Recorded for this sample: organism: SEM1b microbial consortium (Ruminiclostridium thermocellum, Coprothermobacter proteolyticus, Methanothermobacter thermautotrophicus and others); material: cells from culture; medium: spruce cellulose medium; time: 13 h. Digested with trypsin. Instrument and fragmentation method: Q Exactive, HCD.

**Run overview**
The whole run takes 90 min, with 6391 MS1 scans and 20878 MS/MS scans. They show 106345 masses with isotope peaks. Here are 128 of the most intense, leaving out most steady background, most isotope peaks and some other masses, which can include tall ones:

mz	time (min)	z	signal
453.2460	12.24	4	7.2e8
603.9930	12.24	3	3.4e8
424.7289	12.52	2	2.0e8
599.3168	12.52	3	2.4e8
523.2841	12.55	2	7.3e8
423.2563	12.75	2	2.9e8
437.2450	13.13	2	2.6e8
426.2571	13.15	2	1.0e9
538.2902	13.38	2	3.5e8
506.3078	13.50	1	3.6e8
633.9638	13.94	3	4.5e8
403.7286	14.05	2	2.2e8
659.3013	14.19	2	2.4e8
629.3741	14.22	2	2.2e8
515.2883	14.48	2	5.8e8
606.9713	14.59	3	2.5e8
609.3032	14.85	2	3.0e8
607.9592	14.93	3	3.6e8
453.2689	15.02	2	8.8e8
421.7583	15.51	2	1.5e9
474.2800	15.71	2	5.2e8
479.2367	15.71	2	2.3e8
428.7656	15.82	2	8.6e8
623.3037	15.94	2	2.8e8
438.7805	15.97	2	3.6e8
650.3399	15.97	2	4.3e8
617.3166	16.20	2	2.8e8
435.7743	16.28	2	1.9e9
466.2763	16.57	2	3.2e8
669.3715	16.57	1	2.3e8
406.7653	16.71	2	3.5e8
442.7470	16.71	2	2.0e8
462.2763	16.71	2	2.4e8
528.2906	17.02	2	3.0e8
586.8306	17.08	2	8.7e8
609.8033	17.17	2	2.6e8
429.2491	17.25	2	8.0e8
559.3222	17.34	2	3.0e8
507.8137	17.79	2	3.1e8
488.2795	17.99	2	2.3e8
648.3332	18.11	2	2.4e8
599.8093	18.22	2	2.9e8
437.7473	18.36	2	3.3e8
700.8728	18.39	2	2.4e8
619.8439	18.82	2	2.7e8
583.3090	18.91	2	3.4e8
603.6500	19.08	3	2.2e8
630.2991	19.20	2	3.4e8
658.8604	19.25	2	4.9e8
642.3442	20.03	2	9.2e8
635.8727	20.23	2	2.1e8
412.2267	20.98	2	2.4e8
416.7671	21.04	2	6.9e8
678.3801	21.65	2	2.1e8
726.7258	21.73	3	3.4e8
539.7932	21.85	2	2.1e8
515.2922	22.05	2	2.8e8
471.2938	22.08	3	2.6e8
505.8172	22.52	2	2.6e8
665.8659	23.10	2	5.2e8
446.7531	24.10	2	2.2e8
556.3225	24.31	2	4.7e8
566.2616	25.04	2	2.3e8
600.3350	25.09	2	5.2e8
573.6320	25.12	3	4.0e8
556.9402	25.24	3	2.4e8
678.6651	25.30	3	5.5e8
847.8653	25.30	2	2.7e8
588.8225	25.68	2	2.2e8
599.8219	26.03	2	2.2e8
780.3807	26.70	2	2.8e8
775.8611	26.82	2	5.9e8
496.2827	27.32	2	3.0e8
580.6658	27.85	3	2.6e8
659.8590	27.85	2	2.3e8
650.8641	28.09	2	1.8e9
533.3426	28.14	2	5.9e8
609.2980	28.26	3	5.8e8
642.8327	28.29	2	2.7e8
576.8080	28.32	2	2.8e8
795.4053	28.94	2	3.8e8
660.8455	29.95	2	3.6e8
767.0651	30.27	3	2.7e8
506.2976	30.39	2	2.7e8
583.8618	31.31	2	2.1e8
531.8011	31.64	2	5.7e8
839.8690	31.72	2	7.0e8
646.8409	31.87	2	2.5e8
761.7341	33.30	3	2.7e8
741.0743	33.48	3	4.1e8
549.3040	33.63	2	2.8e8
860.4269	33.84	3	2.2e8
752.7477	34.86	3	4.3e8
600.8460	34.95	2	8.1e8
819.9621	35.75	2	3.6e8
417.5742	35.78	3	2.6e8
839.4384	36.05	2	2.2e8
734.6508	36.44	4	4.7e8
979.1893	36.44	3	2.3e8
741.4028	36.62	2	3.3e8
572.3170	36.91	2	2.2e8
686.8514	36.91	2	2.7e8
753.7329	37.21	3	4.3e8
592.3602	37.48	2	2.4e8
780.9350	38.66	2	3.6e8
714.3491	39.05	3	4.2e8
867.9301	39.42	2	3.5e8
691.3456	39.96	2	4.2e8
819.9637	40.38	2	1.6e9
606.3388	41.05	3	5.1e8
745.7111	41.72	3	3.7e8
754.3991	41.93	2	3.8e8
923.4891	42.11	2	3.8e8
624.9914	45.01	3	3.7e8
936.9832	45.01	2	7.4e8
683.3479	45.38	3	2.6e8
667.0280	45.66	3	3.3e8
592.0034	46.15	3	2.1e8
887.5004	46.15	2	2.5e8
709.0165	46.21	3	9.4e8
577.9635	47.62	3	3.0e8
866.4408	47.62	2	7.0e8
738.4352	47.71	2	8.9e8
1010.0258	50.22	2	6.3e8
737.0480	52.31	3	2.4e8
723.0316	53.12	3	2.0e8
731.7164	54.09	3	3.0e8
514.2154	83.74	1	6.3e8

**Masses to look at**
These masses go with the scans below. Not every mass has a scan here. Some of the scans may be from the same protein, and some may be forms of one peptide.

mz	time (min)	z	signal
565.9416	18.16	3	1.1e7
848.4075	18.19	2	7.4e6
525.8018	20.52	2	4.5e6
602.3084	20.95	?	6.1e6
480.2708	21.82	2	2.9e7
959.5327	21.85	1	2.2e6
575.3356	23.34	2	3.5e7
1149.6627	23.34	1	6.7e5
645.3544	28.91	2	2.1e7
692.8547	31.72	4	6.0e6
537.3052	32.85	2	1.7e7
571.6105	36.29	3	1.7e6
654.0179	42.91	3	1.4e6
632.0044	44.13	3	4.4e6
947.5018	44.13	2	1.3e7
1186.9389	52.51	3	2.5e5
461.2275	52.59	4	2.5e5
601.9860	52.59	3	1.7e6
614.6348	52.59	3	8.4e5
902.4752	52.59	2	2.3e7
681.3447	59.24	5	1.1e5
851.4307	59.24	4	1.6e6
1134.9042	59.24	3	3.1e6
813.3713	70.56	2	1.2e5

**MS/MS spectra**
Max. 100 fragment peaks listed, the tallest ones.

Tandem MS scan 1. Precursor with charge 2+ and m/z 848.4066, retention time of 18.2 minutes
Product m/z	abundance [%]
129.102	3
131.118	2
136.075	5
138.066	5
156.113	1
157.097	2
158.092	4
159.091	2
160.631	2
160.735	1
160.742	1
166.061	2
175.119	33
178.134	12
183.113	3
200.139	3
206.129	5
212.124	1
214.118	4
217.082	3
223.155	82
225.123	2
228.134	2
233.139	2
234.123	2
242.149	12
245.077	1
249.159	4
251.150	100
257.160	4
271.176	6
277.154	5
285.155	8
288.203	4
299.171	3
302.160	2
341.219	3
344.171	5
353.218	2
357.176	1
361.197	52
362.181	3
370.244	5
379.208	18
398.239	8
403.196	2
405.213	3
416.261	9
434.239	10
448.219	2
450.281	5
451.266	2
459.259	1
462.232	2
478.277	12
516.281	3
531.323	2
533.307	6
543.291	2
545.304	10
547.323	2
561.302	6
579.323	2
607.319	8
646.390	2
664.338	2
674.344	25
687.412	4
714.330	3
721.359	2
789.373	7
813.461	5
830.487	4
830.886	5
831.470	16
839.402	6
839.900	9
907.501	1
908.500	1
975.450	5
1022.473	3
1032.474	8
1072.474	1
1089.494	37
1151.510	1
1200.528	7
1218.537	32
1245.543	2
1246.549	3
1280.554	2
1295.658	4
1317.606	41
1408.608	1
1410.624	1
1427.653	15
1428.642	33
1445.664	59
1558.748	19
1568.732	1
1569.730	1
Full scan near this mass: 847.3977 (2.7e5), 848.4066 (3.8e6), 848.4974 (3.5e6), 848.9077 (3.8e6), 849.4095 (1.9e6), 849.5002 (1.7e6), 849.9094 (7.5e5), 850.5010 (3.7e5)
Peak assignments: 158.092 (y1-NH3) | 159.091 (imm. W) | 175.119 (y1) | 200.139 (internal-QV-CO) | 217.082 (internal-DE-CO) | 223.155 (a2) | 228.134 (internal-QV) | 233.139 (b2-H2O) | 242.149 (internal-LQ) | 245.077 (internal-DE) | 251.150 (b2) | 271.176 (y2-NH3) | 288.203 (y2) | 341.219 (internal-LQV) | 357.176 (internal-QVE) | 361.197 (b3-H2O) | 362.181 (b3-NH3) | 379.208 (b3) | 416.261 (y3) | 450.281 (a4) | 478.277 (b4) | 545.304 (y4) | 579.323 (a5) | 607.319 (b5) | 664.338 (b6) | 674.344 (y5) | 714.330 (y12-H2O²⁺) | 721.359 (b7) | 789.373 (y6) | 839.402 (precursor-H2O²⁺) | 839.900 (precursor-NH3²⁺) | 975.450 (y7) | 1022.473 (b9) | 1032.474 (y8) | 1072.474 (y9-NH3) | 1089.494 (y9) | 1151.510 (b10) | 1200.528 (y10-H2O) | 1218.537 (y10) | 1280.554 (b11) | 1317.606 (y11) | 1408.608 (b12) | 1427.653 (y12-H2O) | 1428.642 (y12-NH3) | 1445.664 (y12) | 1558.748 (y13)
Best match: HLQVEGGWDEEQLR - near certain
Source protein: Probable glycine dehydrogenase (decarboxylating) subunit 1 (gcvPA, B5Y9D4, Coprothermobacter proteolyticus)

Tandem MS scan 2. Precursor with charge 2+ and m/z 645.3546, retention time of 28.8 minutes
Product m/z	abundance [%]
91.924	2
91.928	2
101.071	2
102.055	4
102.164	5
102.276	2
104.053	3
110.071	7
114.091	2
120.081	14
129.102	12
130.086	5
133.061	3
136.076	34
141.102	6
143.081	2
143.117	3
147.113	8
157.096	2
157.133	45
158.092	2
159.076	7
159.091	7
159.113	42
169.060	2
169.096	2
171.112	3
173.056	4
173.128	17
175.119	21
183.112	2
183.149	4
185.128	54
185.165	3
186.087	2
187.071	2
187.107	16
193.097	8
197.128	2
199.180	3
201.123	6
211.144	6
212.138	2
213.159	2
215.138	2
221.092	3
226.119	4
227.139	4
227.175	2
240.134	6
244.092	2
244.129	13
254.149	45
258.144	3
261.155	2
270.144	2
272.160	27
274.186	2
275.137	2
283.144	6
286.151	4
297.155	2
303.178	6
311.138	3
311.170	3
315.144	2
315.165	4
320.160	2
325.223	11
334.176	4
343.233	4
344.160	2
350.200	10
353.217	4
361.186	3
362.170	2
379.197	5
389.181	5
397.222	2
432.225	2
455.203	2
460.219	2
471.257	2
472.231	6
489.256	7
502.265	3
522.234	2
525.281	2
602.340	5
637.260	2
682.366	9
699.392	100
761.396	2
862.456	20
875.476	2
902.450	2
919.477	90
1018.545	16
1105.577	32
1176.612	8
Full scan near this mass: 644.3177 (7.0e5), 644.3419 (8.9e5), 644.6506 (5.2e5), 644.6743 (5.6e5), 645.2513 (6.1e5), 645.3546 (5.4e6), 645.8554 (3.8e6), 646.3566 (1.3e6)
Peak assignments: 101.071 (imm. Q) | 129.102 (internal-VG-CO) | 136.076 (imm. Y) | 157.096 (internal-VG) | 157.133 (a2) | 158.092 (y1-NH3) | 159.076 (internal-AS) | 159.091 (imm. W) | 159.113 (internal-SV-CO) | 169.096 (internal-SV-H2O) | 175.119 (y1) | 183.149 (internal-PL-CO) | 185.128 (b2) | 187.107 (internal-SV) | 193.097 (internal-GY-CO) | 211.144 (internal-PL) | 221.092 (internal-GY) | 226.119 (internal-SVG-H2O) | 240.134 (internal-ASV-H2O) | 244.129 (internal-SVG) | 254.149 (b3-H2O) | 258.144 (internal-ASV) | 272.160 (b3) | 286.151 (y2-NH3) | 303.178 (y2) | 315.144 (internal-WQ) | 315.165 (internal-ASVG) | 320.160 (internal-VGY) | 350.200 (y5²⁺) | 353.217 (b4-H2O) | 397.222 (internal-PLW) | 472.231 (y3-NH3) | 489.256 (y3) | 525.281 (internal-PLWQ) | 602.340 (y4) | 682.366 (y5-NH3) | 699.392 (y5) | 862.456 (y6) | 902.450 (y7-NH3) | 919.477 (y7) | 1018.545 (y8) | 1105.577 (y9) | 1176.612 (y10)
Best match: LASVGYPLWQR - near certain
Source protein: Probable glycine dehydrogenase (decarboxylating) subunit 1 (gcvPA, B5Y9D4, Coprothermobacter proteolyticus)

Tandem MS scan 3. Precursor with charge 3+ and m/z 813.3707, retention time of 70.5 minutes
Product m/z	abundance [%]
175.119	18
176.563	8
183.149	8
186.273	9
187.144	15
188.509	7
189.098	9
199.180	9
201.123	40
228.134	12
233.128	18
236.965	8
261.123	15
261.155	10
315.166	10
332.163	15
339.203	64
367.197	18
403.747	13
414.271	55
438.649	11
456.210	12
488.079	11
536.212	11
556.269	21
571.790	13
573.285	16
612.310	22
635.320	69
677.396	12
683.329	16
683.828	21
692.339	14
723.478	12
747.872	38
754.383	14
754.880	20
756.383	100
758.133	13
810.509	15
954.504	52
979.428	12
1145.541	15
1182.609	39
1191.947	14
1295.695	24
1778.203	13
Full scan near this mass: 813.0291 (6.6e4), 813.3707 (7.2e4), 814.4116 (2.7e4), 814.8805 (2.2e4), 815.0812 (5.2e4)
Peak assignments: no assignments
Best match: no confident match

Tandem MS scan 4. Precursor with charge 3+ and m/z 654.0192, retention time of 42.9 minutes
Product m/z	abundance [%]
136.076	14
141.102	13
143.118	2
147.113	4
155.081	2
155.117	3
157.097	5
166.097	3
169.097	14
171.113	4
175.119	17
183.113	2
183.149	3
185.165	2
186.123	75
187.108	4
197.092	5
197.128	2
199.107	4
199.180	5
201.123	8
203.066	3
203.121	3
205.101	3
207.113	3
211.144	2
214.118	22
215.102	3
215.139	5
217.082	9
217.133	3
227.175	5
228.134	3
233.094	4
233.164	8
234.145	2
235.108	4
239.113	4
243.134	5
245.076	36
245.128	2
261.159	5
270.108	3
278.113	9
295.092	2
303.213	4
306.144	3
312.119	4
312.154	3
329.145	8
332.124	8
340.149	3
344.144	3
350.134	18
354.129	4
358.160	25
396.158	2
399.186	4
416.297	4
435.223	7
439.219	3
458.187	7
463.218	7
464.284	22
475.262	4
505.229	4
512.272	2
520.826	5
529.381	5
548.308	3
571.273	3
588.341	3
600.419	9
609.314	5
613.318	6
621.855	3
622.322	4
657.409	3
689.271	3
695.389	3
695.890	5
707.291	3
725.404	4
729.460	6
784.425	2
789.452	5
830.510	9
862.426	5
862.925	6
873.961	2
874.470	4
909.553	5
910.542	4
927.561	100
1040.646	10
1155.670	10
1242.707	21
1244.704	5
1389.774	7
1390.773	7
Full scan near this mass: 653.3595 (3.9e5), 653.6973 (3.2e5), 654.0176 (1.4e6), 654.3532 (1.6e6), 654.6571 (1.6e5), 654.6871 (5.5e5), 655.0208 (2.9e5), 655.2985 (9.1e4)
Peak assignments: 171.113 (internal-PT-CO) | 175.119 (y1) | 183.149 (internal-IP-CO) | 186.123 (a2) | 187.108 (internal-VD-CO) | 197.092 (b2-NH3) | 199.107 (internal-PT) | 199.180 (internal-LL-CO) | 203.066 (internal-SD) | 207.113 (internal-FS-CO) | 211.144 (internal-IP) | 214.118 (b2) | 215.102 (internal-VD) | 215.139 (internal-EL-CO) | 217.082 (internal-DE-CO) | 227.175 (internal-LL) | 233.164 (internal-LF-CO) | 235.108 (internal-FS) | 243.134 (internal-EL) | 245.076 (internal-DE) | 261.159 (internal-LF) | 303.213 (y2) | 312.119 (b3-NH3) | 329.145 (b3) | 332.124 (internal-FSD-H2O) | 340.149 (internal-DEL-H2O) | 344.144 (internal-VDE) | 350.134 (internal-FSD) | 358.160 (internal-DEL) | 399.186 (internal-PTEA) | 416.297 (y3) | 458.187 (b4) | 463.218 (internal-LFSD) | 464.284 (y8²⁺) | 505.229 (internal-DELF) | 512.272 (internal-PTEAL) | 520.826 (y9²⁺) | 529.381 (y4) | 571.273 (b5) | 600.419 (y5) | 621.855 (y11²⁺) | 695.389 (y12²⁺) | 695.890 (y12²⁺ 13C) | 729.460 (y6) | 830.510 (y7) | 873.961 (y15²⁺) | 874.470 (y15²⁺ 13C) | 909.553 (y8-H2O) | 910.542 (y8-NH3) | 927.561 (y8) | 1040.646 (y9) | 1155.670 (y10) | 1242.707 (y11) | 1389.774 (y12) | 1390.773 (y12 13C)
Best match: NVDELFSDIPTEALLKR - near certain
Source protein: Probable glycine dehydrogenase (decarboxylating) subunit 1 (gcvPA, B5Y9D4, Coprothermobacter proteolyticus)

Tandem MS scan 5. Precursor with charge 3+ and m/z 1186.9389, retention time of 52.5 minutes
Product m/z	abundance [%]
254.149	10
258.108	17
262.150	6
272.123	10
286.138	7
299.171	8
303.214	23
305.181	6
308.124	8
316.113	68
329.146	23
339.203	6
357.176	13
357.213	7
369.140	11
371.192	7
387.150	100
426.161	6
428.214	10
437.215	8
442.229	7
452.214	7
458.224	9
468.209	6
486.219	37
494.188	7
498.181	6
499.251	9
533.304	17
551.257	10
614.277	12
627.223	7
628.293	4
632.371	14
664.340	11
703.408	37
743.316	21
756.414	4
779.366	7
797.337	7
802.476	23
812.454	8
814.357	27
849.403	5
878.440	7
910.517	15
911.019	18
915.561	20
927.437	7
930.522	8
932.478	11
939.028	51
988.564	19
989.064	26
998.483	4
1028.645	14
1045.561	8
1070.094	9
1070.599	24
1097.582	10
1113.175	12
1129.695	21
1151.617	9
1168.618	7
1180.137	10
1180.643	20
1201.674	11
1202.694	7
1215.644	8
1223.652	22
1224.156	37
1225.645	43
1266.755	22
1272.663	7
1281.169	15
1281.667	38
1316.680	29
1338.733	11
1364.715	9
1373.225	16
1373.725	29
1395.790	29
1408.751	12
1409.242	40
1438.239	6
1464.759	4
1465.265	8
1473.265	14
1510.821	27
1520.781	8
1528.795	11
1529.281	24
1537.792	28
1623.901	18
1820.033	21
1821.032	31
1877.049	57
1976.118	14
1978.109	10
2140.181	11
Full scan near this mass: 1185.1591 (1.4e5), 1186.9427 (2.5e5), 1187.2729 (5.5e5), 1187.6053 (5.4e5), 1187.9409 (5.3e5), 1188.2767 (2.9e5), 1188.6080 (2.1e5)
Peak assignments: 254.149 (internal-VGP) | 258.108 (internal-QE) | 272.123 (internal-AEA) | 299.171 (internal-AVQ) | 303.214 (y2) | 308.124 (internal-SGY) | 316.113 (b3) | 329.146 (internal-QEA) | 357.176 (internal-VQE) | 369.140 (b4-H2O) | 371.192 (internal-AEAV) | 387.150 (b4) | 428.214 (internal-EAVQ) | 442.229 (internal-QEAL) | 458.224 (a5) | 468.209 (b5-H2O) | 486.219 (b5) | 533.304 (y4) | 614.277 (b6) | 632.371 (y5) | 703.408 (y6) | 743.316 (b7) | 797.337 (b8-NH3) | 802.476 (y7) | 812.454 (y14²⁺) | 814.357 (b8) | 910.517 (y16²⁺) | 911.019 (y16²⁺ 13C) | 915.561 (y8) | 927.437 (b9) | 930.522 (y17-NH3²⁺) | 939.028 (y17²⁺) | 988.564 (y18²⁺) | 989.064 (y18²⁺ 13C) | 998.483 (b10) | 1028.645 (y9) | 1070.094 (y19²⁺) | 1129.695 (y10) | 1151.617 (y20²⁺) | 1180.137 (y21²⁺) | 1180.643 (y21²⁺ 13C) | 1223.652 (y22²⁺) | 1224.156 (y22²⁺ 13C) | 1266.755 (y11) | 1281.169 (y23²⁺) | 1281.667 (y23²⁺ 13C) | 1316.680 (y24²⁺) | 1364.715 (y25-NH3²⁺) | 1373.225 (y25²⁺) | 1373.725 (y25²⁺ 13C) | 1395.790 (y12) | 1408.751 (y26²⁺) | 1409.242 (y26²⁺ 13C) | 1464.759 (y27-NH3²⁺) | 1465.265 (y27-NH3²⁺ 13C) | 1473.265 (y27²⁺) | 1510.821 (y13) | 1623.901 (y14) | 1820.033 (y16) | 1821.032 (y16 13C) | 1877.049 (y17) | 1976.118 (y18)
Best match: DAEAVQEALADSGYYVGPVIDEHTLLVAVTEKR - near certain
Source protein: Probable glycine dehydrogenase (decarboxylating) subunit 1 (gcvPA, B5Y9D4, Coprothermobacter proteolyticus)

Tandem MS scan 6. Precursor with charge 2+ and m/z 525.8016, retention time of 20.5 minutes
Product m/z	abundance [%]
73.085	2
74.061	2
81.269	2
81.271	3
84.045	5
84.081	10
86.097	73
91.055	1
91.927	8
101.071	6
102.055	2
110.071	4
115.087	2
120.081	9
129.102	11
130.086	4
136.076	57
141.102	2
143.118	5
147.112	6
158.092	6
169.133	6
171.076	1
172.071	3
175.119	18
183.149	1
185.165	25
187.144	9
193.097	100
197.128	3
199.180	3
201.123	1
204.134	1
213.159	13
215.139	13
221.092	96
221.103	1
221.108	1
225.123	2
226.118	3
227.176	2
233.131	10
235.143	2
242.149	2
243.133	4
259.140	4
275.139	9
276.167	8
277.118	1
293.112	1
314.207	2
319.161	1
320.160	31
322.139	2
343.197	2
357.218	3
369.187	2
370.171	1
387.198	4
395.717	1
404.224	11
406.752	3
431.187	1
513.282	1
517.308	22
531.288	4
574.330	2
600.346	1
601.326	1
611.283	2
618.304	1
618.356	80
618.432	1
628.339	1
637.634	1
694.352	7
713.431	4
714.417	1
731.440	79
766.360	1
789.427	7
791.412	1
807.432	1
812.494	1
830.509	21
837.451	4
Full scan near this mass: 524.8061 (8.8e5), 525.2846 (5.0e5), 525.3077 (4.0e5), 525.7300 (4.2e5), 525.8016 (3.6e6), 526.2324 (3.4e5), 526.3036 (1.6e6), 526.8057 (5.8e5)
Peak assignments: 74.061 (imm. T) | 84.045 (imm. Q-NH3) | 86.097 (imm. L/I) | 101.071 (imm. Q) | 136.076 (imm. Y) | 158.092 (y1-NH3) | 175.119 (y1) | 185.165 (internal-VL-CO) | 187.144 (internal-LT-CO) | 193.097 (a2) | 197.128 (internal-LT-H2O) | 213.159 (internal-VL) | 215.139 (internal-LT) | 221.092 (b2) | 242.149 (internal-LQ) | 259.140 (y2-NH3) | 276.167 (y2) | 314.207 (internal-VLT) | 320.160 (b3) | 343.197 (internal-TLQ) | 357.218 (y6-H2O²⁺) | 387.198 (y3-NH3) | 404.224 (y3) | 406.752 (y7-H2O²⁺) | 517.308 (y4) | 600.346 (y5-H2O) | 601.326 (y5-NH3) | 618.356 (y5) | 713.431 (y6-H2O) | 714.417 (y6-NH3) | 731.440 (y6) | 812.494 (y7-H2O) | 830.509 (y7)
Best match: GYVLTLQTR - near certain
Source protein: Probable glycine dehydrogenase (decarboxylating) subunit 1 (gcvPA, B5Y9D4, Coprothermobacter proteolyticus)

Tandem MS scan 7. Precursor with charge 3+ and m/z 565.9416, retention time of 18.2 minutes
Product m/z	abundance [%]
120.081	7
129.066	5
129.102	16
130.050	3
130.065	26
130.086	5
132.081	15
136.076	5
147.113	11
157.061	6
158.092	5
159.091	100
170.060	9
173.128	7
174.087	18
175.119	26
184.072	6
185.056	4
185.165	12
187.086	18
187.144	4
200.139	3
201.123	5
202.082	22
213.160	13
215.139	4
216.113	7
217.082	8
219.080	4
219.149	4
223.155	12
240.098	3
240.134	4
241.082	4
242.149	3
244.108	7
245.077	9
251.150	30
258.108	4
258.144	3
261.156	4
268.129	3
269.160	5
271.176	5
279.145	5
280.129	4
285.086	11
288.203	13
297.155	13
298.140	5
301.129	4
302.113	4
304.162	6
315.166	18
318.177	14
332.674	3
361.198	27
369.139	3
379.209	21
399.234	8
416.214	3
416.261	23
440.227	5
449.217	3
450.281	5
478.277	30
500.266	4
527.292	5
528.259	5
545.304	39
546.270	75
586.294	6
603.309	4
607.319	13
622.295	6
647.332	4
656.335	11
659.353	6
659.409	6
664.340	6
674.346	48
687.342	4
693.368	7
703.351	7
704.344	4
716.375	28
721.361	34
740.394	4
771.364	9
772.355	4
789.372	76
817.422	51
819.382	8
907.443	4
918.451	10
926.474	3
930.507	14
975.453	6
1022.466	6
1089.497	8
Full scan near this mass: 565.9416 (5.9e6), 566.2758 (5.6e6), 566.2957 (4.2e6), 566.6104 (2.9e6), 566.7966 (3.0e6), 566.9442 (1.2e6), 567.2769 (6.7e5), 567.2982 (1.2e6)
The same neutral mass as scan 1, at another charge and at about the same time. The peaks in common include that scan's y1, y2, y3, y4, y5, y6, y7 and y9.
Peak assignments: 158.092 (y1-NH3) | 159.091 (imm. W) | 175.119 (y1) | 216.113 (internal-GW-CO) | 217.082 (internal-DE-CO) | 223.155 (a2) | 240.098 (internal-EQ-H2O) | 242.149 (internal-LQ) | 244.108 (internal-GW) | 245.077 (internal-DE) | 251.150 (b2) | 258.108 (internal-EQ) | 271.176 (y2-NH3) | 288.203 (y2) | 301.129 (internal-GGW) | 302.113 (internal-WD) | 304.162 (b5²⁺) | 332.674 (b6²⁺) | 361.198 (b3-H2O) | 379.209 (b3) | 399.234 (y3-NH3) | 416.261 (y3) | 450.281 (a4) | 478.277 (b4) | 527.292 (y4-H2O) | 545.304 (y4) | 607.319 (b5) | 656.335 (y5-H2O) | 664.340 (b6) | 674.346 (y5) | 693.368 (a7) | 703.351 (b7-H2O) | 721.361 (b7) | 771.364 (y6-H2O) | 789.372 (y6) | 907.443 (b8) | 975.453 (y7) | 1022.466 (b9) | 1089.497 (y9)
Best match: HLQVEGGWDEEQLR - near certain
Source protein: Probable glycine dehydrogenase (decarboxylating) subunit 1 (gcvPA, B5Y9D4, Coprothermobacter proteolyticus)
Looks chimeric with: NSLTGLPMGGGK [z=2] - 147.113 (y1) | 202.082 (b2) | 261.156 (y3) | 315.166 (b3) | 318.177 (y4) | 416.214 (b4) | 449.217 (y5) | 546.270 (y6) | 659.353 (y7) | 716.375 (y8) | 817.422 (y9) | 930.507 (y10)

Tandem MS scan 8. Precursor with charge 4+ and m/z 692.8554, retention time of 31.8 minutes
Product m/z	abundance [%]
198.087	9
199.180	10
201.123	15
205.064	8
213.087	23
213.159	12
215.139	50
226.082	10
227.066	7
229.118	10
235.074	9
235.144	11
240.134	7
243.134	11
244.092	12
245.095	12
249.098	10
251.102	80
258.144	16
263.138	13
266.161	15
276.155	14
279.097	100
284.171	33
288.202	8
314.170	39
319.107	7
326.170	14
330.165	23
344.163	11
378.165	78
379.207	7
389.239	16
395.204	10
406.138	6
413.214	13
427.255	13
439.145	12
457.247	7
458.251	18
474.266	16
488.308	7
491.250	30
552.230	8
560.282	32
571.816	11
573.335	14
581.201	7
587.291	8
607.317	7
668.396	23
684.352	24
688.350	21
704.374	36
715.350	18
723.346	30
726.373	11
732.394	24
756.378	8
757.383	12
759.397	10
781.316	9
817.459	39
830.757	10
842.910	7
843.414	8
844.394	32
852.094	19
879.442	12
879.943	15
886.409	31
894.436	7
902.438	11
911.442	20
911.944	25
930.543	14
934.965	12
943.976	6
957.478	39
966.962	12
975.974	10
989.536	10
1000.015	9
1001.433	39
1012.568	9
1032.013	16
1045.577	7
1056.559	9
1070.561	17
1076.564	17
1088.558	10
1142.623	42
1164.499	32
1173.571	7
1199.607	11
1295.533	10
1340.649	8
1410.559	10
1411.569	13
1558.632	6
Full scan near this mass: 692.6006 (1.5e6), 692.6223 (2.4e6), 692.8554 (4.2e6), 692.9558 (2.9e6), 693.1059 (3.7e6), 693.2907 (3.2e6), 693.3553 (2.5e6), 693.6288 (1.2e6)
Peak assignments: no assignments
Best match: none found

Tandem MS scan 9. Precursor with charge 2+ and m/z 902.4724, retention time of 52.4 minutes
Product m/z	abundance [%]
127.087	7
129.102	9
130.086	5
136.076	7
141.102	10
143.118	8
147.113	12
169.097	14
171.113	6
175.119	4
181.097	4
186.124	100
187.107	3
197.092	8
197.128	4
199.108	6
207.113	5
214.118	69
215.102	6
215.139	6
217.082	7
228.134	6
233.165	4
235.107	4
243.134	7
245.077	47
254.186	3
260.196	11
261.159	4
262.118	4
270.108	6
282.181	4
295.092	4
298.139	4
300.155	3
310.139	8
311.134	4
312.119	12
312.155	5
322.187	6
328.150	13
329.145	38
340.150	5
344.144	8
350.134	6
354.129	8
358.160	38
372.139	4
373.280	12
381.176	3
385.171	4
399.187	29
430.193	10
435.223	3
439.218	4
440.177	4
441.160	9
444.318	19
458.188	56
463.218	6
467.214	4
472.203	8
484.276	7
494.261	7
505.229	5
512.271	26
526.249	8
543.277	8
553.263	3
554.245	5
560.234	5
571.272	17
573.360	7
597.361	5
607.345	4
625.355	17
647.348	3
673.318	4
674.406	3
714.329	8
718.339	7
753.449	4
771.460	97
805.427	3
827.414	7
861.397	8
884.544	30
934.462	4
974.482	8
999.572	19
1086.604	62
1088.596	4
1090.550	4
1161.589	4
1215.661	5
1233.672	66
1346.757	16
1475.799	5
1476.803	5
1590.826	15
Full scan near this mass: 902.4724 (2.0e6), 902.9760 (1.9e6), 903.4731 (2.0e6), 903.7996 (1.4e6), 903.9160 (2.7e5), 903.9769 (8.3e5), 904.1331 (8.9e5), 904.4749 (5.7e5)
Against scan 4, the neutral mass is about 156.11 Da lighter. Shared peaks include that scan's b2, b3, b4 and b5. Shifted by that mass: scan 4's y2 to 147.113 (y1 here), y3 to 260.196 (y2 here), y4 to 373.280 (y3 here), y5 to 444.318 (y4 here), y6 to 573.360 (y5 here).
Peak assignments: 129.102 (y1-H2O) | 130.086 (y1-NH3) | 147.113 (y1) | 171.113 (internal-PT-CO) | 181.097 (internal-PT-H2O) | 186.124 (a2) | 187.107 (internal-VD-CO) | 197.092 (b2-NH3) | 199.108 (internal-PT) | 207.113 (internal-FS-CO) | 214.118 (b2) | 215.102 (internal-VD) | 215.139 (internal-EL-CO) | 217.082 (internal-DE-CO) | 233.165 (internal-LF-CO) | 235.107 (internal-FS) | 243.134 (internal-EL) | 245.077 (internal-DE) | 260.196 (y2) | 261.159 (internal-LF) | 310.139 (internal-PTE-H2O) | 311.134 (b3-H2O) | 312.119 (b3-NH3) | 328.150 (internal-PTE) | 329.145 (b3) | 340.150 (internal-DEL-H2O) | 344.144 (internal-VDE) | 350.134 (internal-FSD) | 358.160 (internal-DEL) | 373.280 (y3) | 399.187 (internal-PTEA) | 430.193 (a4) | 440.177 (b4-H2O) | 441.160 (b4-NH3) | 444.318 (y4) | 458.188 (b4) | 463.218 (internal-LFSD) | 505.229 (internal-DELF) | 512.271 (internal-PTEAL) | 543.277 (a5) | 553.263 (b5-H2O) | 554.245 (b5-NH3) | 571.272 (b5) | 573.360 (y5) | 625.355 (internal-PTEALL) | 674.406 (y6) | 718.339 (b6) | 753.449 (y7-H2O) | 771.460 (y7) | 884.544 (y8) | 999.572 (y9) | 1086.604 (y10) | 1215.661 (y11-H2O) | 1233.672 (y11) | 1346.757 (y12) | 1475.799 (y13) | 1476.803 (y13 13C) | 1590.826 (y14)
Best match: NVDELFSDIPTEALLK - near certain
Source protein: Probable glycine dehydrogenase (decarboxylating) subunit 1 (gcvPA, B5Y9D4, Coprothermobacter proteolyticus)

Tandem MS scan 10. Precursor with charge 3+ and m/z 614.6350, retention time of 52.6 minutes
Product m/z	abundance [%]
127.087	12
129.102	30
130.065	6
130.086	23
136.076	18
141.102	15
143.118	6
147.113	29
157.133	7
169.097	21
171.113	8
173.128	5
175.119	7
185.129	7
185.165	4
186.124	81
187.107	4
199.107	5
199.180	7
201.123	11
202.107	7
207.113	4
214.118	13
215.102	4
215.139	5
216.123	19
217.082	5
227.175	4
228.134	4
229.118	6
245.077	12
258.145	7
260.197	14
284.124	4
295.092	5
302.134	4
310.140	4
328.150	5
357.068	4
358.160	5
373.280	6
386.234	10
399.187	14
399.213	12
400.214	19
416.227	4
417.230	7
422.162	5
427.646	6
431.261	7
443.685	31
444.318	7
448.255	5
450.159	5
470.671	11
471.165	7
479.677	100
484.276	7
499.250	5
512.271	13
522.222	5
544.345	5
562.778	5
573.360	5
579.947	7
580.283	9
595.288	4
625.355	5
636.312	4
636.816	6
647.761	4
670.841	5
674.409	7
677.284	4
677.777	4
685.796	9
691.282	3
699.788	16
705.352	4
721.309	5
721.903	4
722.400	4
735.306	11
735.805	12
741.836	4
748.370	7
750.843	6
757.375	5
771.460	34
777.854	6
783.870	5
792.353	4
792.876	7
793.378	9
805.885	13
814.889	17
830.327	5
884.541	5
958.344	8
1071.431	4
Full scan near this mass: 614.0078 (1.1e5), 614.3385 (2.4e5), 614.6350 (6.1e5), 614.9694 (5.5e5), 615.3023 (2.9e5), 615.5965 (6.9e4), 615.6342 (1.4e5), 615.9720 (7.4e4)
Relative to scan 9, the neutral mass is about 37.95 Da heavier. Recurring here: scan 9's y1, y2, y3, y4, y5, y6, y7 and y8.
Peak assignments: 129.102 (y1-H2O) | 130.086 (y1-NH3) | 147.113 (y1) | 186.124 (a2) | 214.118 (b2) | 260.197 (y2) | 284.124 (internal-TEA-H2O) | 302.134 (internal-TEA) | 310.140 (internal-PTE-H2O) | 328.150 (internal-PTE) | 358.160 (internal-DEL) | 373.280 (y3) | 386.234 (y7²⁺) | 399.187 (internal-PTEA) | 444.318 (y4) | 512.271 (internal-PTEAL) | 562.778 (y10²⁺) | 573.360 (y5) | 625.355 (internal-PTEALL) | 636.312 (y11²⁺) | 636.816 (y11²⁺ 13C) | 674.409 (y6) | 748.370 (y13-H2O²⁺) | 757.375 (y13²⁺) | 771.460 (y7) | 805.885 (y14-H2O²⁺) | 814.889 (y14²⁺) | 884.541 (y8) | 958.344 (b8) | 1071.431 (b9)
Best match: NVDELFSDIPTEALLK with a potassium ion in place of a proton (+37.956 Da) (unlocalised) - very likely
Source protein: Probable glycine dehydrogenase (decarboxylating) subunit 1 (gcvPA, B5Y9D4, Coprothermobacter proteolyticus)

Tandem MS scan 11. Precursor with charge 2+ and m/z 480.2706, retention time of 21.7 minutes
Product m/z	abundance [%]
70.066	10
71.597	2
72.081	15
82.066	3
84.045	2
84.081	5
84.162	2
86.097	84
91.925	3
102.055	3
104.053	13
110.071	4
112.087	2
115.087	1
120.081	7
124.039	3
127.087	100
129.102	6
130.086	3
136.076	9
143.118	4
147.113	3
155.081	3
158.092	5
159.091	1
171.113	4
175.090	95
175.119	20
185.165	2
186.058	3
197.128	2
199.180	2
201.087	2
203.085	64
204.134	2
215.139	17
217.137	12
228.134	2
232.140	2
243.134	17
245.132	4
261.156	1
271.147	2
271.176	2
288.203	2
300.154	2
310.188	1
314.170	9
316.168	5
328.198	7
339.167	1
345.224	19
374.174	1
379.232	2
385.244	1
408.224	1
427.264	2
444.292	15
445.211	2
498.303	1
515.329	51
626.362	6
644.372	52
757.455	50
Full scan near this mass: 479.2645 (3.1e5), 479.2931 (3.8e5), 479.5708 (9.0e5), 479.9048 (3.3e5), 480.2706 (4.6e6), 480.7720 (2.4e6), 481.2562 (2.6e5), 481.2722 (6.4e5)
Peak assignments: 72.081 (imm. V) | 84.045 (imm. E-H2O) | 86.097 (imm. L/I) | 102.055 (imm. E) | 104.053 (imm. M) | 112.087 (imm. R-NH3) | 143.118 (internal-AV-CO) | 158.092 (y1-NH3) | 171.113 (internal-AV) | 175.090 (a2) | 175.119 (y1) | 201.087 (internal-EA) | 203.085 (b2) | 215.139 (internal-LE-CO) | 217.137 (internal-ML-CO) | 228.134 (internal-AVG) | 243.134 (internal-LE) | 245.132 (internal-ML) | 271.176 (y2-NH3) | 288.203 (y2) | 300.154 (internal-EAV) | 314.170 (internal-LEA) | 316.168 (b3) | 328.198 (y3-NH3) | 345.224 (y3) | 374.174 (internal-MLE) | 379.232 (y7²⁺) | 427.264 (y4-NH3) | 444.292 (y4) | 445.211 (b4) | 498.303 (y5-NH3) | 515.329 (y5) | 626.362 (y6-H2O) | 644.372 (y6) | 757.455 (y7)
Best match: AMLEAVGLR - near certain
Source protein: Probable glycine dehydrogenase (decarboxylating) subunit 1 (gcvPA, B5Y9D4, Coprothermobacter proteolyticus)

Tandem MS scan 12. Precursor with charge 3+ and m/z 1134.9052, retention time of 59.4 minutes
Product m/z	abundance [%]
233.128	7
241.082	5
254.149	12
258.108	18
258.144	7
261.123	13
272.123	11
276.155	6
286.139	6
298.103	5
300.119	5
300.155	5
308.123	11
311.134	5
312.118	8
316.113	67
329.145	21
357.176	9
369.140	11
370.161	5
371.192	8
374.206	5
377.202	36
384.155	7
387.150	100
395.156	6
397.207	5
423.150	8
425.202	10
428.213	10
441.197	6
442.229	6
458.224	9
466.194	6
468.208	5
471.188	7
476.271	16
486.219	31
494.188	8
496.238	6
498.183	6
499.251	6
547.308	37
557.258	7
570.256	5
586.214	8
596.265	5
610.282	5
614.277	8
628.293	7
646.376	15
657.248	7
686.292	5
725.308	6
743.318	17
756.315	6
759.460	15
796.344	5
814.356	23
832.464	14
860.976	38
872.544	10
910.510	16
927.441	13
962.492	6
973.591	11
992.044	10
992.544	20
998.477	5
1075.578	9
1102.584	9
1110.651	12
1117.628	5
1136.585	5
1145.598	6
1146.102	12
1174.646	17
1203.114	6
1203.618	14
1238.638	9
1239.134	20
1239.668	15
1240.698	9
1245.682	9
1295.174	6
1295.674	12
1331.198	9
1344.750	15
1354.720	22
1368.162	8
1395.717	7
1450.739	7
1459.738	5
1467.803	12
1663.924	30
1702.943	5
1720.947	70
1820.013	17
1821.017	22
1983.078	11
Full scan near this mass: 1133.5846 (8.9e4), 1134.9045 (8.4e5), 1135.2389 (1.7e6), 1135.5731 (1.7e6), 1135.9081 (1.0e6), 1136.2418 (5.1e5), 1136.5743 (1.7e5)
Relative to scan 5, this peptide measures about 156.10 Da lighter. Shared peaks include that scan's b3, b4, b5, b6, b7, b8, b9 and b10. Moved by the same mass: scan 5's y4 to 377.202 (y3 here), y5 to 476.271 (y4 here), y6 to 547.308 (y5 here), y7 to 646.376 (y6 here), y8 to 759.460 (y7 here).
Peak assignments: 254.149 (internal-VGP) | 258.108 (internal-QE) | 258.144 (y2-H2O) | 272.123 (internal-AEA) | 276.155 (y2) | 298.103 (b3-H2O) | 300.155 (internal-EAV) | 308.123 (internal-SGY) | 311.134 (internal-QEA-H2O) | 316.113 (b3) | 329.145 (internal-QEA) | 357.176 (internal-VQE) | 369.140 (b4-H2O) | 371.192 (internal-AEAV) | 377.202 (y3) | 384.155 (internal-GYY) | 387.150 (b4) | 423.150 (internal-DSGY) | 428.213 (internal-EAVQ) | 442.229 (internal-QEAL) | 458.224 (a5) | 468.208 (b5-H2O) | 471.188 (internal-SGYY) | 476.271 (y4) | 486.219 (b5) | 547.308 (y5) | 596.265 (b6-H2O) | 614.277 (b6) | 646.376 (y6) | 725.308 (b7-H2O) | 743.318 (b7) | 759.460 (y7) | 796.344 (b8-H2O) | 814.356 (b8) | 832.464 (y15²⁺) | 860.976 (y16²⁺) | 872.544 (y8) | 910.510 (y17²⁺) | 927.441 (b9) | 973.591 (y9) | 992.044 (y18²⁺) | 992.544 (y18²⁺ 13C) | 998.477 (b10) | 1110.651 (y10) | 1136.585 (y21-H2O²⁺) | 1145.598 (y21²⁺) | 1146.102 (y21²⁺ 13C) | 1203.114 (y22²⁺) | 1203.618 (y22²⁺ 13C) | 1238.638 (y23²⁺) | 1239.134 (y23²⁺ 13C) | 1295.174 (y24²⁺) | 1295.674 (y24²⁺ 13C) | 1354.720 (y12) | 1450.739 (y27-NH3²⁺) | 1467.803 (y13) | 1663.924 (y15) | 1702.943 (y16-H2O) | 1720.947 (y16) | 1820.013 (y17) | 1821.017 (y17 13C) | 1983.078 (y18)
Best match: DAEAVQEALADSGYYVGPVIDEHTLLVAVTEK - near certain
Source protein: Probable glycine dehydrogenase (decarboxylating) subunit 1 (gcvPA, B5Y9D4, Coprothermobacter proteolyticus)

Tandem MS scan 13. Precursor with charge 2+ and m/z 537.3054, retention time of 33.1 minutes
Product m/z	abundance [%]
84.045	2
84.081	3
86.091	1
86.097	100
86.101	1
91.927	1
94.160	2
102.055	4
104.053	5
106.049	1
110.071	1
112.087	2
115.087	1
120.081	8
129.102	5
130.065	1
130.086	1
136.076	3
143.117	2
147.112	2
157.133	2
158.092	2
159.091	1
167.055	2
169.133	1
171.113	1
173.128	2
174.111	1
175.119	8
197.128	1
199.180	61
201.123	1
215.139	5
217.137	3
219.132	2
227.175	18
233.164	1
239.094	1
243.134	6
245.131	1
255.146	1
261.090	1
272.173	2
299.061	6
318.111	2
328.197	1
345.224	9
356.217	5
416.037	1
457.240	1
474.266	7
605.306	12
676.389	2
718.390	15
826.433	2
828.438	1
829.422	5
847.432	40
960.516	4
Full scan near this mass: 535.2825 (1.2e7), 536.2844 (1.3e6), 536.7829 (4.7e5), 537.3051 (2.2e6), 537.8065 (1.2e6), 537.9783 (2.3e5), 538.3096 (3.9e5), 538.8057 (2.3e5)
Peak assignments: 84.045 (imm. E-H2O) | 86.097 (imm. L/I) | 102.055 (imm. E) | 104.053 (imm. M) | 112.087 (imm. R-NH3) | 143.117 (internal-GL-CO) | 158.092 (y1-NH3) | 171.113 (internal-GL) | 175.119 (y1) | 199.180 (a2) | 215.139 (internal-IE-CO) | 217.137 (internal-LM-CO) | 227.175 (b2) | 243.134 (internal-IE) | 245.131 (internal-LM) | 261.090 (internal-ME) | 318.111 (internal-MEG) | 328.197 (y3-NH3) | 345.224 (y3) | 356.217 (b3) | 457.240 (y4-NH3) | 474.266 (y4) | 605.306 (y5) | 718.390 (y6) | 829.422 (y7-H2O) | 847.432 (y7) | 960.516 (y8)
Best match: LIELMEGLR - near certain
Source protein: Probable glycine dehydrogenase (decarboxylating) subunit 1 (gcvPA, B5Y9D4, Coprothermobacter proteolyticus)

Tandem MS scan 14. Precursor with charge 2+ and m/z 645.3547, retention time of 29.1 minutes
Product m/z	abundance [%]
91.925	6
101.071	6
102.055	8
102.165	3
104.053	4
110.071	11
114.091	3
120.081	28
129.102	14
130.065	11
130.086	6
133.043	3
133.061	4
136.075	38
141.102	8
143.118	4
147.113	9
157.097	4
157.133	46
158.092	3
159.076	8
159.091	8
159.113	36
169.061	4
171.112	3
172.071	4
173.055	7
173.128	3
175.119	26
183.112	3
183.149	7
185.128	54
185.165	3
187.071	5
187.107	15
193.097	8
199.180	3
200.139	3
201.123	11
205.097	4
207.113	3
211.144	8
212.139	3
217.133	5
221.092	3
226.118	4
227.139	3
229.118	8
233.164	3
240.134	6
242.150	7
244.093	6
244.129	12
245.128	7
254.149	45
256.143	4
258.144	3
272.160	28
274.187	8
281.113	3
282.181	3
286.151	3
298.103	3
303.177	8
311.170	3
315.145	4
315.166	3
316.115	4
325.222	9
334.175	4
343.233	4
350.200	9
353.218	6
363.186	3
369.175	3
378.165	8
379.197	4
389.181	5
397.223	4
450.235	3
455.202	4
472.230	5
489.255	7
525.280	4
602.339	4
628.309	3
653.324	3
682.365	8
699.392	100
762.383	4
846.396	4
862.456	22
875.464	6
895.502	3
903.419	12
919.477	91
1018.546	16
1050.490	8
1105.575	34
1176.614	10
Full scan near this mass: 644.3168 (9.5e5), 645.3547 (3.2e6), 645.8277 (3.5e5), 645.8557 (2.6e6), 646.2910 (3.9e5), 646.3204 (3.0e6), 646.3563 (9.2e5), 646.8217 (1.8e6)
The same precursor as scan 2 and at about the same time. The peaks in common include scan 2's y4, y5, y5²⁺, y6, y7, y8, y9 and y10.
Peak assignments: 101.071 (imm. Q) | 129.102 (internal-VG-CO) | 136.075 (imm. Y) | 157.097 (internal-VG) | 157.133 (a2) | 158.092 (y1-NH3) | 159.076 (internal-AS) | 159.091 (imm. W) | 159.113 (internal-SV-CO) | 175.119 (y1) | 183.149 (internal-PL-CO) | 185.128 (b2) | 187.107 (internal-SV) | 193.097 (internal-GY-CO) | 211.144 (internal-PL) | 221.092 (internal-GY) | 226.118 (internal-SVG-H2O) | 240.134 (internal-ASV-H2O) | 244.129 (internal-SVG) | 254.149 (b3-H2O) | 258.144 (internal-ASV) | 272.160 (b3) | 286.151 (y2-NH3) | 303.177 (y2) | 315.145 (internal-WQ) | 315.166 (internal-ASVG) | 350.200 (y5²⁺) | 353.218 (b4-H2O) | 397.223 (internal-PLW) | 472.230 (y3-NH3) | 489.255 (y3) | 525.280 (internal-PLWQ) | 602.339 (y4) | 682.365 (y5-NH3) | 699.392 (y5) | 862.456 (y6) | 919.477 (y7) | 1018.546 (y8) | 1105.575 (y9) | 1176.614 (y10)
Best match: LASVGYPLWQR - near certain
Source protein: Probable glycine dehydrogenase (decarboxylating) subunit 1 (gcvPA, B5Y9D4, Coprothermobacter proteolyticus)

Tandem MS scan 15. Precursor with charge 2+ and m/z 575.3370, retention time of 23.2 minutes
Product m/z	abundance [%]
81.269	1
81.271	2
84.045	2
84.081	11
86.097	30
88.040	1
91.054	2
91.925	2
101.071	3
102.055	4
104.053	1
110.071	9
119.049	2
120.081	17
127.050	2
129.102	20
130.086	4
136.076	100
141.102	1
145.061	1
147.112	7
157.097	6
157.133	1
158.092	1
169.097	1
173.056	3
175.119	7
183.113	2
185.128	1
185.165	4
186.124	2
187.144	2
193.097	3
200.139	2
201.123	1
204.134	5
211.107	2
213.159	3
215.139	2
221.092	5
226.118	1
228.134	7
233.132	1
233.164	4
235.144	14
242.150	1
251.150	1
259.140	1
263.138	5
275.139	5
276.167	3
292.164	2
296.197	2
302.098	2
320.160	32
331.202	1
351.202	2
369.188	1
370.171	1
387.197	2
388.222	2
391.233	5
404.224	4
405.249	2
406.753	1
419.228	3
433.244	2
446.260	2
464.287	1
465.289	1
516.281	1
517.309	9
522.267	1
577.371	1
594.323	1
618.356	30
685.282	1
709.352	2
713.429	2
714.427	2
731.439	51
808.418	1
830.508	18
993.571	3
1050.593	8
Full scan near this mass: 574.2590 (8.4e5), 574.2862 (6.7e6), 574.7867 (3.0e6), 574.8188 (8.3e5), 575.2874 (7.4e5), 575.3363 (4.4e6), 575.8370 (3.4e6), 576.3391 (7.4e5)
Relative to scan 6, the neutral mass is about 99.07 Da heavier. Shared peaks include that scan's y1, y2, y3, y4, y5, y6 and y7. Shifted by that mass: that scan's b2 to 320.160 (b3 here), b3 to 419.228 (b4 here).
Peak assignments: 84.045 (imm. Q-NH3) | 86.097 (imm. L/I) | 101.071 (imm. Q) | 129.102 (a2) | 136.076 (imm. Y) | 157.097 (b2) | 158.092 (y1-NH3) | 175.119 (y1) | 185.165 (internal-VL-CO) | 187.144 (internal-LT-CO) | 193.097 (internal-GY-CO) | 213.159 (internal-VL) | 215.139 (internal-LT) | 221.092 (internal-GY) | 235.144 (internal-YV-CO) | 242.150 (internal-LQ) | 259.140 (y2-NH3) | 263.138 (internal-YV) | 276.167 (y2) | 292.164 (a3) | 320.160 (b3) | 387.197 (y3-NH3) | 391.233 (a4) | 404.224 (y3) | 406.753 (y7-H2O²⁺) | 419.228 (b4) | 433.244 (internal-GYVL) | 517.309 (y4) | 618.356 (y5) | 713.429 (y6-H2O) | 731.439 (y6) | 830.508 (y7) | 993.571 (y8) | 1050.593 (y9)
Best match: VGYVLTLQTR - near certain
Source protein: Probable glycine dehydrogenase (decarboxylating) subunit 1 (gcvPA, B5Y9D4, Coprothermobacter proteolyticus)
Looks chimeric with: GDEMHLLFGK [z=2] - 147.112 (y1) | 173.056 (b2) | 204.134 (y2) | 302.098 (b3) | 351.202 (y3) | 464.287 (y4) | 577.371 (y5) | 714.427 (y6)

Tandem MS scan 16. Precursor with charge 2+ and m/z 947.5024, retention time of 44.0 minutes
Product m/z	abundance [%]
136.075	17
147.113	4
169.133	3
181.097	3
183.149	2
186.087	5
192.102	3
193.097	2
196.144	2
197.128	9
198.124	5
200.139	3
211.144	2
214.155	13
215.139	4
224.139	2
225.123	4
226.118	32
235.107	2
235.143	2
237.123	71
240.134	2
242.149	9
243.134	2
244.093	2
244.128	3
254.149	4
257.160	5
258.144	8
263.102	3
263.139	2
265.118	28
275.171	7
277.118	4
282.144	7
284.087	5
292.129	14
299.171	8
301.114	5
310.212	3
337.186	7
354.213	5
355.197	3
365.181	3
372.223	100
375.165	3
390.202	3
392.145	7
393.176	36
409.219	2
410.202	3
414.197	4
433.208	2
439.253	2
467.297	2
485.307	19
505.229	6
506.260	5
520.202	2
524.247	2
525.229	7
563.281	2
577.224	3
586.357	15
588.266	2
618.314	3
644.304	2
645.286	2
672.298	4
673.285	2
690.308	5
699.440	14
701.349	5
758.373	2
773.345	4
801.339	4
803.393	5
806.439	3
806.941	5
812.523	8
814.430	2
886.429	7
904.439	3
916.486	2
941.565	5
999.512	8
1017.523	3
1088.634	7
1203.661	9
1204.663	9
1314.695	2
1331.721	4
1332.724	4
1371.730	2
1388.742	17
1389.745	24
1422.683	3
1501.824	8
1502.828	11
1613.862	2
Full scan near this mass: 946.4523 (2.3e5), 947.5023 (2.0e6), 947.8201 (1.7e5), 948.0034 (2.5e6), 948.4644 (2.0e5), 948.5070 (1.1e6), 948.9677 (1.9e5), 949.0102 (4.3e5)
Peak assignments: 136.075 (imm. Y) | 147.113 (y1) | 183.149 (internal-LP-CO) | 186.087 (internal-GQ) | 197.128 (internal-LT-H2O) | 198.124 (internal-PQ-CO) | 211.144 (internal-LP) | 214.155 (internal-QL-CO) | 215.139 (internal-LT) | 225.123 (internal-EI-H2O) | 226.118 (internal-PQ) | 235.107 (internal-DF-CO) | 237.123 (a2) | 242.149 (internal-QL) | 243.134 (internal-EI) | 244.093 (internal-QD) | 257.160 (y2-H2O) | 258.144 (y2-NH3) | 263.102 (internal-DF) | 265.118 (b2) | 275.171 (y2) | 277.118 (internal-FE) | 292.129 (internal-YQ) | 299.171 (internal-QLG) | 301.114 (internal-GQD) | 354.213 (y3-H2O) | 355.197 (y3-NH3) | 365.181 (a3) | 372.223 (y3) | 375.165 (b3-H2O) | 390.202 (internal-FEI) | 392.145 (internal-DFE) | 393.176 (b3) | 414.197 (internal-LGQD) | 467.297 (y4-H2O) | 485.307 (y4) | 505.229 (internal-DFEI) | 506.260 (b4) | 520.202 (internal-QDFE) | 563.281 (b5) | 586.357 (y5) | 699.440 (y6) | 806.439 (y14-H2O²⁺) | 806.941 (y14-H2O²⁺ 13C) | 812.523 (y7) | 941.565 (y8) | 1088.634 (y9) | 1203.661 (y10) | 1204.663 (y10 13C) | 1314.695 (y11-NH3) | 1331.721 (y11) | 1332.724 (y11 13C) | 1388.742 (y12) | 1389.745 (y12 13C) | 1501.824 (y13) | 1502.828 (y13 13C)
Best match: TYQLGQDFEILTLPQK - near certain
Source protein: Probable glycine dehydrogenase (decarboxylating) subunit 1 (gcvPA, B5Y9D4, Coprothermobacter proteolyticus)

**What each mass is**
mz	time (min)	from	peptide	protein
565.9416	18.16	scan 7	HLQVEGGWDEEQLR	gcvPA
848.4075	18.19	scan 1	HLQVEGGWDEEQLR	gcvPA
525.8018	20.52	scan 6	GYVLTLQTR	gcvPA
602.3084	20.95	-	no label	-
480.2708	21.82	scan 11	AMLEAVGLR	gcvPA
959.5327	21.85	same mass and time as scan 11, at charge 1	AMLEAVGLR	gcvPA
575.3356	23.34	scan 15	VGYVLTLQTR	gcvPA
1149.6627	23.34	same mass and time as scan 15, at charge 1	VGYVLTLQTR	gcvPA
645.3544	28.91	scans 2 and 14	LASVGYPLWQR	gcvPA
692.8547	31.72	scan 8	no label	-
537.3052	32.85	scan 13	LIELMEGLR	gcvPA
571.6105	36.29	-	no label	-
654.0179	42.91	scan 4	NVDELFSDIPTEALLKR	gcvPA
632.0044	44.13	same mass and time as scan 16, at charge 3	TYQLGQDFEILTLPQK	gcvPA
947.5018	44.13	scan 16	TYQLGQDFEILTLPQK	gcvPA
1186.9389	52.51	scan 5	DAEAVQEALADSGYYVGPVIDEHTLLVAVTEKR	gcvPA
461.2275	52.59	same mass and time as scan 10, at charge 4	NVDELFSDIPTEALLK with a potassium ion in place of a proton (+37.956 Da); the site is not settled	gcvPA
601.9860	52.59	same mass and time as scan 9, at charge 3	NVDELFSDIPTEALLK	gcvPA
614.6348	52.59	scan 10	NVDELFSDIPTEALLK plus a potassium ion in place of a proton (+37.956 Da), site not determined	gcvPA
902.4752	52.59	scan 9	NVDELFSDIPTEALLK	gcvPA
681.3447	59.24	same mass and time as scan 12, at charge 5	DAEAVQEALADSGYYVGPVIDEHTLLVAVTEK	gcvPA
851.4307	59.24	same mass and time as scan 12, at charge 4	DAEAVQEALADSGYYVGPVIDEHTLLVAVTEK	gcvPA
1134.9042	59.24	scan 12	DAEAVQEALADSGYYVGPVIDEHTLLVAVTEK	gcvPA
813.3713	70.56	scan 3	no label	-

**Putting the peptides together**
- Scans 1, 2, 4, 5, 6, 7, 9, 10, 11, 12, 13, 14, 15 and 16: 11 peptides of Probable glycine dehydrogenase (decarboxylating) subunit 1 (gcvPA, B5Y9D4, Coprothermobacter proteolyticus). These scans cover residues 13-52, 172-187, 302-311, 364-374, 387-419 and 427-435 of its 435 residues.